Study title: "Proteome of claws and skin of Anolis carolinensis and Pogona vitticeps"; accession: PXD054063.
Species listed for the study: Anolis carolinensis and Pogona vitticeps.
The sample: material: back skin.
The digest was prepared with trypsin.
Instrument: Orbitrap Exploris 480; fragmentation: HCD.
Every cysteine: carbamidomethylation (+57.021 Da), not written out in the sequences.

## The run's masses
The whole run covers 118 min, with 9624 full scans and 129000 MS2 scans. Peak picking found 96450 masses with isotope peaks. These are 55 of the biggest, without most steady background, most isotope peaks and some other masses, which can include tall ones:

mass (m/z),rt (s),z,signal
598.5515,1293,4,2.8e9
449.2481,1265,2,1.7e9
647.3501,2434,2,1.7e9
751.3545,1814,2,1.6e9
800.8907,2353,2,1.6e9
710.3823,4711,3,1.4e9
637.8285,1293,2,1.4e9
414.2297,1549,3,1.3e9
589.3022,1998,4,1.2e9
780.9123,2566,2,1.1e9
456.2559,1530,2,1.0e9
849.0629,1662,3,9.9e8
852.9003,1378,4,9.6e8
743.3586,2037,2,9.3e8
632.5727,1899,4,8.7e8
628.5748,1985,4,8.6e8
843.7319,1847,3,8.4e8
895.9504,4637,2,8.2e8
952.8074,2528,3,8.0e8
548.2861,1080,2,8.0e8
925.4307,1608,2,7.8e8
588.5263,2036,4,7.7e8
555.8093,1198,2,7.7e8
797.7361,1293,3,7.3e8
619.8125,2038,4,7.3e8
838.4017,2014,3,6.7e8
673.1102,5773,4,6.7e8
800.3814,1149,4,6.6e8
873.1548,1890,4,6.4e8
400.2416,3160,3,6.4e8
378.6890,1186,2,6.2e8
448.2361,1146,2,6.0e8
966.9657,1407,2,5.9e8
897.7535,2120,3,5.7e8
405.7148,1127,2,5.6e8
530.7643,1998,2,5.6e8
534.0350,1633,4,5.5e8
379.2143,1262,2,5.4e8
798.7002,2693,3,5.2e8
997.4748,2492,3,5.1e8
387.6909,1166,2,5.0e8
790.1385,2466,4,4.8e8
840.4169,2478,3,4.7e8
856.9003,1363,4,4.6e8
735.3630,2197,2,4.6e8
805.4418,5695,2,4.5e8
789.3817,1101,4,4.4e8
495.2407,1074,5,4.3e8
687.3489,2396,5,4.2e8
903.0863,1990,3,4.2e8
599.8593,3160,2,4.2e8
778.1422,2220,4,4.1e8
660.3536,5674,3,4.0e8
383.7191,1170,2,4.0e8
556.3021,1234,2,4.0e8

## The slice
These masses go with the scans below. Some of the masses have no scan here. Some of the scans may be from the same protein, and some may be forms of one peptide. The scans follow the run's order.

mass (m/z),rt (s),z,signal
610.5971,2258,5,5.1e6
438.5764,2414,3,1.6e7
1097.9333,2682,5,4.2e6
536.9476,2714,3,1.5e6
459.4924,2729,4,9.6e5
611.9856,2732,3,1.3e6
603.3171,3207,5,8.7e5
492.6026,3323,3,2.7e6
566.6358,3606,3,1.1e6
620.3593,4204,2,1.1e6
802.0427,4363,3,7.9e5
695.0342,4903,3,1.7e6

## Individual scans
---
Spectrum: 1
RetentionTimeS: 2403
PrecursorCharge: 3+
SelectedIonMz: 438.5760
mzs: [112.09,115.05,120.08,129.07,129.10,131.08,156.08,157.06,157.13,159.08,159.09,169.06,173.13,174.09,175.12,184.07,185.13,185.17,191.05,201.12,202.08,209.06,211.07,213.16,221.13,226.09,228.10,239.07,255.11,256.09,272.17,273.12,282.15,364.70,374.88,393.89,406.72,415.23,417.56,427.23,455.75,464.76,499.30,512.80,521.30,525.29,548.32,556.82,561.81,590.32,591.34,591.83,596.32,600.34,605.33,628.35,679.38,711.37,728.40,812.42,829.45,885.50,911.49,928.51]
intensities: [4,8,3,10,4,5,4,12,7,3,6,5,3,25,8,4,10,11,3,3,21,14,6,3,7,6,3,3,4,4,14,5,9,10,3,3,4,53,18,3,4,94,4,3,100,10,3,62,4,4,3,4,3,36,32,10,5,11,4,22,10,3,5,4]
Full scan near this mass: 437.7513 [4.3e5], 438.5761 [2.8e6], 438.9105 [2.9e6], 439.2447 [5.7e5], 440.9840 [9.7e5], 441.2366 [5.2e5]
Matches: {"NSALVTWNRPR": "99%"}
Source protein: Titin (TTN, A0ABM5EUM0)
Marked peaks:
- y1, 175.12
- y2, 272.17
- y5, 728.40
- y5²⁺, 364.70
- y6, 829.45
- y6²⁺, 415.23
- y7, 928.51
- y7²⁺, 464.76
- y8²⁺, 521.30
- y9²⁺, 556.82
- y10²⁺, 600.34
- b2, 202.08
- b3, 273.12
- y4-NH3, 525.29
- y5-NH3, 711.37
- y6-NH3, 812.42
- y6-NH3²⁺, 406.72
- y7-NH3, 911.49
- y7-H2O²⁺, 455.75
- y8-NH3²⁺, 512.80
- y10-H2O²⁺, 591.34
- y10-NH3²⁺, 591.83
- b2-H2O, 184.07
- b3-H2O, 255.11
- b3-NH3, 256.09
- a2, 174.09
- internal-SA-CO, 131.08
- internal-AL-CO, 157.13
- internal-SA, 159.08
- internal-VT-CO, 173.13
- internal-AL, 185.13
- internal-LV-CO, 185.17
- internal-VT, 201.12
- internal-LV, 213.16
- immonium R-NH3, 112.09
- immonium W, 159.09

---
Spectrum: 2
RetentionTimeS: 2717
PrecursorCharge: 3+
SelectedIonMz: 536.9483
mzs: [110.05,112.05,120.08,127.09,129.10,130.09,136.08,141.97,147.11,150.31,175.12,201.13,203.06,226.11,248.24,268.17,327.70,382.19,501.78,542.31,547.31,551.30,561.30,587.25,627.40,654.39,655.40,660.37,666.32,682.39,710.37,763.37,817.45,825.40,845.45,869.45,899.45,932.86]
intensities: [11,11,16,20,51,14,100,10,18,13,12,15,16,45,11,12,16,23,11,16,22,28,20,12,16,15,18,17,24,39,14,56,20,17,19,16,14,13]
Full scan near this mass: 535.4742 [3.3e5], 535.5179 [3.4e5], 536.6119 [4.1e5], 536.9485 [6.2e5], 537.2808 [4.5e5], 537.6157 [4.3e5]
Matches: {"VTRDPIYPDTQFR picked at isotope +1": "99%"}
Source protein: Titin (TTN, A0ABM5EUM0)
Marked peaks:
- y1, 175.12
- y4, 551.30
- y5, 666.32
- y6, 763.37
- y6²⁺, 382.19
- b2, 201.13
- b6, 682.39
- b7, 845.45
- a6, 654.39
- immonium F, 120.08
- immonium Y, 136.08
- a6 M+1, 655.40

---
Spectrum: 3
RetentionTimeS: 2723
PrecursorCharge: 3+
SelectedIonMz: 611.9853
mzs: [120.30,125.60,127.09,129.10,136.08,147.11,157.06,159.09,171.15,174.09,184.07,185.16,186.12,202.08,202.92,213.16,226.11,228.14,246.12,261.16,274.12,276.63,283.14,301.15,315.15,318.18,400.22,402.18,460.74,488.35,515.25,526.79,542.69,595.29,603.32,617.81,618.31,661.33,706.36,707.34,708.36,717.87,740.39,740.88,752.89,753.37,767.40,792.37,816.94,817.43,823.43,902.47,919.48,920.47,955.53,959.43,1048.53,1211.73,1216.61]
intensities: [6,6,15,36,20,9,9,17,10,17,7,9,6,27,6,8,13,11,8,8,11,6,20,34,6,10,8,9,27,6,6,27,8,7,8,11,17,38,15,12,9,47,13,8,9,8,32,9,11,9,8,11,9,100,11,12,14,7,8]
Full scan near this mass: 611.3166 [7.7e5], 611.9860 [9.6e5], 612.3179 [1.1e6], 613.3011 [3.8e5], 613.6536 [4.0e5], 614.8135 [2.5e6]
Matches: {"NSVVLSWQPPRHDGGGK": "99%"}
Source protein: Titin (TTN, A0ABM5EUM0)
Marked peaks:
- y1, 147.11
- y3, 261.16
- y4, 318.18
- y8, 823.43
- y9, 920.47
- y9²⁺, 460.74
- y10, 1048.53
- y11²⁺, 617.81
- y12²⁺, 661.33
- y13²⁺, 717.87
- y14²⁺, 767.40
- y15²⁺, 816.94
- b2, 202.08
- b3, 301.15
- b4, 400.22
- y1-H2O, 129.10
- y2-H2O, 186.12
- y6-H2O²⁺, 276.63
- y7-H2O, 708.36
- y9-H2O, 902.47
- y11-H2O, 1216.61
- b2-H2O, 184.07
- b3-H2O, 283.14
- a2, 174.09
- internal-VL-CO, 185.16
- internal-VL, 213.16
- internal-SW-CO, 246.12
- internal-SW, 274.12
- internal-WQ, 315.15
- internal-SWQ, 402.18
- immonium W, 159.09

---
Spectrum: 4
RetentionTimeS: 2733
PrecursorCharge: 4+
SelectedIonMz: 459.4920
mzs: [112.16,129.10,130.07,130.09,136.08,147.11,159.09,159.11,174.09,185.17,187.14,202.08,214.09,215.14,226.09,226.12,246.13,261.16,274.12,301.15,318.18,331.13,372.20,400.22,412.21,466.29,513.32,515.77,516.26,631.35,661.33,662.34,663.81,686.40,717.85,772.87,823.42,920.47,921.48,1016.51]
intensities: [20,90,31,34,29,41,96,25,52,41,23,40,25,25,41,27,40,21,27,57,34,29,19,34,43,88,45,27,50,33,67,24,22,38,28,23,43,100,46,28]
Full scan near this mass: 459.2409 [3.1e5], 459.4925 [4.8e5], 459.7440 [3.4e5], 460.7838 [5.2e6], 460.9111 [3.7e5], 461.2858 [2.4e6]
Matches: {"NSVVLSWQPPRHDGGGK picked at isotope +1": "99%"}
Source protein: Titin (TTN, A0ABM5EUM0)
Marked peaks:
- y1, 147.11
- y3, 261.16
- y4, 318.18
- y8, 823.42
- y8²⁺, 412.21
- y9, 920.47
- y12²⁺, 661.33
- y13²⁺, 717.85
- b2, 202.08
- b3, 301.15
- b4, 400.22
- y1-H2O, 129.10
- y1-NH3, 130.09
- y10-H2O²⁺, 515.77
- y10-NH3²⁺, 516.26
- a2, 174.09
- internal-QP, 226.12
- internal-SW-CO, 246.13
- internal-SW, 274.12
- immonium W, 159.09

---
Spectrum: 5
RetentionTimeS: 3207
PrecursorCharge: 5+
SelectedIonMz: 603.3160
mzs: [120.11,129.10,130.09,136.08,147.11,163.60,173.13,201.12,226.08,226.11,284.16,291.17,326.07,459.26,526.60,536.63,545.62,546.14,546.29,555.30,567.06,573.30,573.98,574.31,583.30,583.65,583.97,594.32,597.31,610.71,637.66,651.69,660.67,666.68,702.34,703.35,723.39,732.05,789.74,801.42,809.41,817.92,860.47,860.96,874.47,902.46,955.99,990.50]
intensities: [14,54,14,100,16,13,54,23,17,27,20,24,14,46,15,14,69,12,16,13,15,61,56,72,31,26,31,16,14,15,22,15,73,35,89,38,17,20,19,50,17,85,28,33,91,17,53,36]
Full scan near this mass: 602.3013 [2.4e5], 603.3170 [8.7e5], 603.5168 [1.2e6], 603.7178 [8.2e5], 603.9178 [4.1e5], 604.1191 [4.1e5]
Matches: {"VGSKLEIRNAAHEDGGIYSLTVENPAGSK": "90%"}
Source protein: Titin (TTN, A0ABM5EUM0)
Marked peaks:
- y1, 147.11
- y3, 291.17
- y5, 459.26
- y6, 573.30
- y7, 702.34
- y8, 801.42
- y9, 902.46
- b15³⁺, 526.60
- b16²⁺, 817.92
- b16³⁺, 545.62
- b17²⁺, 874.47
- b17³⁺, 583.30
- b18²⁺, 955.99
- b18³⁺, 637.66
- b19³⁺, 666.68
- y1-NH3, 130.09
- y6-H2O, 555.30
- b16-NH3²⁺, 809.41
- b19-H2O²⁺, 990.50
- a2, 129.10
- internal-SL-CO, 173.13
- internal-SL, 201.12
- immonium Y, 136.08

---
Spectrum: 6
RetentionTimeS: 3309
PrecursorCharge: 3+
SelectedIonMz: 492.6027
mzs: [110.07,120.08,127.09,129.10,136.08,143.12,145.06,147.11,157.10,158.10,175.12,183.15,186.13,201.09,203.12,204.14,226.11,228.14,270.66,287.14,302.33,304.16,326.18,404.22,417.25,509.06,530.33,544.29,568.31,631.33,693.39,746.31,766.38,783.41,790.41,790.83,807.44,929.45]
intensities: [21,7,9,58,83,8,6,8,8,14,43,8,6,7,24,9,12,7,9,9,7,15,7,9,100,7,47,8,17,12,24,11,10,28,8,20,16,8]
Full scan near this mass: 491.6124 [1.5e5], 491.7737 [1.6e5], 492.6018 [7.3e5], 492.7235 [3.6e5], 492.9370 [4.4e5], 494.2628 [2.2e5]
Matches: {"DGGKPITNYILER": "99%"}
Source protein: Titin (TTN, A0ABM5EUM0)
Marked peaks:
- y1, 175.12
- y2, 304.16
- y3, 417.25
- y4, 530.33
- y5, 693.39
- y6, 807.44
- y6²⁺, 404.22
- b6, 568.31
- b8, 783.41
- y2-NH3, 287.14
- y6-NH3, 790.41
- b7-H2O²⁺, 326.18
- b8-NH3, 766.38
- b9-NH3, 929.45
- a2, 145.06
- internal-GK, 186.13
- immonium Y, 136.08

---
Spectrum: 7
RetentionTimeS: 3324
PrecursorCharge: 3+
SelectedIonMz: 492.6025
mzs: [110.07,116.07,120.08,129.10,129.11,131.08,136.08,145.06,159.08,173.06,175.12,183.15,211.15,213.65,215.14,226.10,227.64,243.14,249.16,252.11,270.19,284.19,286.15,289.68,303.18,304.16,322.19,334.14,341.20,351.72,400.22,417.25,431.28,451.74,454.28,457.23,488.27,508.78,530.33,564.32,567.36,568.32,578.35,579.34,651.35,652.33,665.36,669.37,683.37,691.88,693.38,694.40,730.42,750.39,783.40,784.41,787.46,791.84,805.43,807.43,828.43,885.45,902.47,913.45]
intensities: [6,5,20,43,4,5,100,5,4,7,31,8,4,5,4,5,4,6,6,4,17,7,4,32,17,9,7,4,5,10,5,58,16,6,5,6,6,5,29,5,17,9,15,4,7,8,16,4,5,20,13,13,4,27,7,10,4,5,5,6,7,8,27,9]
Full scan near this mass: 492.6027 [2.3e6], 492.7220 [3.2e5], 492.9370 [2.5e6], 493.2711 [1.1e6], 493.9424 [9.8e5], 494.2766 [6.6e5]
Same precursor as scan 6 and at about the same time. Shared peaks include that scan's b6, b8, y1, y2, y3 and y4.
Matches: {"DGGKPITNYILER": "99%"}
Source protein: Titin (TTN, A0ABM5EUM0)
Marked peaks:
- y1, 175.12
- y2, 304.16
- y3, 417.25
- y4, 530.33
- b2, 173.06
- b6, 568.32
- b8, 783.40
- b12²⁺, 651.35
- y2-H2O, 286.15
- y3-NH3, 400.22
- b7-NH3, 652.33
- a2, 145.06
- immonium R, 129.11
- immonium Y, 136.08

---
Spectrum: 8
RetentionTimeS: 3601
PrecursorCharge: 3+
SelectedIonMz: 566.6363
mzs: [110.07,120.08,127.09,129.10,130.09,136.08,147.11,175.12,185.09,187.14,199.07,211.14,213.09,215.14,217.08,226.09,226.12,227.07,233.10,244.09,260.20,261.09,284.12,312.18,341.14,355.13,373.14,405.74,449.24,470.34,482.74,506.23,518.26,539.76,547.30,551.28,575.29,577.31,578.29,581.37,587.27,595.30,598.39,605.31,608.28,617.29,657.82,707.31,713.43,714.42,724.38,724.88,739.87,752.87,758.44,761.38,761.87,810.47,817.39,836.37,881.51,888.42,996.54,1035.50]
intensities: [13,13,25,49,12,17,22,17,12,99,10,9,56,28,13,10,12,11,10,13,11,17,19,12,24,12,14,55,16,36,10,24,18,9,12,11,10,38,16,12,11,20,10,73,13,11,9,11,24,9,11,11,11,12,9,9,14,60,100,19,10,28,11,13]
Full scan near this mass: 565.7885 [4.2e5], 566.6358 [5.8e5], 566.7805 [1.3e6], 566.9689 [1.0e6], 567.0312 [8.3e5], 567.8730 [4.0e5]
Matches: {"DRFSVPDAPDQPIIK": "99%"}
Source protein: Titin (TTN, A0ABM5EUM0)
Marked peaks:
- y1, 147.11
- y2, 260.20
- y3²⁺, 187.14
- y4, 470.34
- y5, 598.39
- y6, 713.43
- y7, 810.47
- y7²⁺, 405.74
- y8, 881.51
- y9, 996.54
- y10²⁺, 547.30
- b4, 506.23
- b5, 605.31
- b7, 817.39
- b8, 888.42
- y1-H2O, 129.10
- y1-NH3, 130.09
- y5-NH3, 581.37
- a5, 577.31
- internal-PD-CO, 185.09
- internal-PI, 211.14
- internal-PD, 213.09
- internal-DQ, 244.09
- internal-PDA, 284.12
- internal-PDQ, 341.14
- internal-PDQPI, 551.28
- immonium F, 120.08

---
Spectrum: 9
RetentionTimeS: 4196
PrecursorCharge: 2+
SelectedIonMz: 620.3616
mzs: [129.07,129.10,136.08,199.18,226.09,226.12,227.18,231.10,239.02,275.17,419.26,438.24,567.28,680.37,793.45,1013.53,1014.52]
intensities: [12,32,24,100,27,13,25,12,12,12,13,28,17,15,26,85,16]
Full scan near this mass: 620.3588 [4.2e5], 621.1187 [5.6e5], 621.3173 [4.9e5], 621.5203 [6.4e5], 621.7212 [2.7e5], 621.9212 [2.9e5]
Matches: {"IIGYLIEYQK": "90%"}
Source protein: Titin (TTN, A0ABM5EUM0)
Marked peaks:
- y2, 275.17
- y3, 438.24
- y4, 567.28
- y5, 680.37
- y6, 793.45
- y8, 1013.53
- b2, 227.18
- y1-H2O, 129.10
- a2, 199.18
- immonium Y, 136.08

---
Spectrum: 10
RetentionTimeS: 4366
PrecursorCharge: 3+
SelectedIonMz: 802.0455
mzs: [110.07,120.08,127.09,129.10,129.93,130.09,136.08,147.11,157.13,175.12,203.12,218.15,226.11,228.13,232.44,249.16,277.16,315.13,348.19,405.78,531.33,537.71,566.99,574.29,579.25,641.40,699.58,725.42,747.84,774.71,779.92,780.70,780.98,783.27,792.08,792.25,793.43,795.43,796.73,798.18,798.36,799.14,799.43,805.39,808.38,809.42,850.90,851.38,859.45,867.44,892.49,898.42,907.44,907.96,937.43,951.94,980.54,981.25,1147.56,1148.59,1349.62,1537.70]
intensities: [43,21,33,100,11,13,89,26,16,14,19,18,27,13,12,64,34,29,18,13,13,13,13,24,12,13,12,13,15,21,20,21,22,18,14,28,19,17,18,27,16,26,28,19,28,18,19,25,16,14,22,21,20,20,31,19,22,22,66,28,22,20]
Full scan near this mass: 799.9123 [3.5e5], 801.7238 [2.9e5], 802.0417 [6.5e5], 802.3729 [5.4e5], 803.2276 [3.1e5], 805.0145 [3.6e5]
Matches: {"IYAENLYGMSDPLESDEMKAK": "99%"}
Source protein: Titin (TTN, A0ABM5EUM0)
Marked peaks:
- y1, 147.11
- y2, 218.15
- y7, 808.38
- y8, 937.43
- y10, 1147.56
- y10²⁺, 574.29
- y12, 1349.62
- y14, 1537.70
- y15²⁺, 850.90
- y16²⁺, 907.44
- b2, 277.16
- b3, 348.19
- b7, 867.44
- y1-H2O, 129.10
- y1-NH3, 130.09
- y16-H2O²⁺, 898.42
- a2, 249.16
- internal-AEN, 315.13
- immonium Y, 136.08

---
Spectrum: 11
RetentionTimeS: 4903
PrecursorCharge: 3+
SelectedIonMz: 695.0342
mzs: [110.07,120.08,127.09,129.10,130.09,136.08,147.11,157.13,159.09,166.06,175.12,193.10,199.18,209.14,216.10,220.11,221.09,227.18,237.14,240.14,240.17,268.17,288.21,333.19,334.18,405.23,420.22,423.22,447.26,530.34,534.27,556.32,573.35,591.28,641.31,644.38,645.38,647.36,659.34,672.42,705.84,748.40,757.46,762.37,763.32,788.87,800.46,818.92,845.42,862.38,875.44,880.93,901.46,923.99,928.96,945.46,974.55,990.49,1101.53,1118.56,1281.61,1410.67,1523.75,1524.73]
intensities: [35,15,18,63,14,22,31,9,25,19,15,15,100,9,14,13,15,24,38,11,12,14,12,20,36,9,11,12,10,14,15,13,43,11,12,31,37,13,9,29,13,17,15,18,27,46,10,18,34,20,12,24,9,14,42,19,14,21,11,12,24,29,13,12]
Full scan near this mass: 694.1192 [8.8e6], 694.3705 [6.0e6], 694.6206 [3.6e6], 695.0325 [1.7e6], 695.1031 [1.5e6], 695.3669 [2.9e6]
Against scan 9, this peptide measures about 843.37 Da heavier. Recurring here: that scan's b2. Moved by the same mass: that scan's y2 to 1118.56 (y9 here), y3 to 1281.61 (y10 here), y4 to 1410.67 (y11 here), y5 to 1523.75 (y12 here).
Matches: {"IIGYLIEYQKVGDEEWK": "99%"}
Source protein: Titin (TTN, A0ABM5EUM0)
Marked peaks:
- y1, 147.11
- y2, 333.19
- y4, 591.28
- y6, 763.32
- y7, 862.38
- y8, 990.49
- y9, 1118.56
- y10, 1281.61
- y10²⁺, 641.31
- y11, 1410.67
- y11²⁺, 705.84
- y12, 1523.75
- y12²⁺, 762.37
- y13²⁺, 818.92
- y15²⁺, 928.96
- b2, 227.18
- b4, 447.26
- y1-H2O, 129.10
- y1-NH3, 130.09
- y9-NH3, 1101.53
- a2, 199.18
- internal-IGY, 334.18
- internal-YQK, 420.22
- immonium Y, 136.08
- immonium W, 159.09

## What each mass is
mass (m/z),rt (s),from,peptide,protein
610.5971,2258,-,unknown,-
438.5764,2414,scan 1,NSALVTWNRPR,TTN
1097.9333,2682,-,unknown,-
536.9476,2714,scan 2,VTRDPIYPDTQFR picked at isotope +1,TTN
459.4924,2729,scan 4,NSVVLSWQPPRHDGGGK picked at isotope +1,TTN
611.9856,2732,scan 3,NSVVLSWQPPRHDGGGK,TTN
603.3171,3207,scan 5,VGSKLEIRNAAHEDGGIYSLTVENPAGSK,TTN
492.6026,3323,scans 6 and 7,DGGKPITNYILER,TTN
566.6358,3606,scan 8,DRFSVPDAPDQPIIK,TTN
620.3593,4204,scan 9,IIGYLIEYQK,TTN
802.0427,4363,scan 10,IYAENLYGMSDPLESDEMKAK,TTN
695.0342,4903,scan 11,IIGYLIEYQKVGDEEWK,TTN

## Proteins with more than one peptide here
- Scans 1, 2, 3, 4, 5, 6, 7, 8, 9, 10 and 11: 9 peptides of Titin (TTN, A0ABM5EUM0). These scans cover residues 19061-19096, 19101-19124, 19135-19147, 19202-19235 and 19345-19373 of its 35318 residues.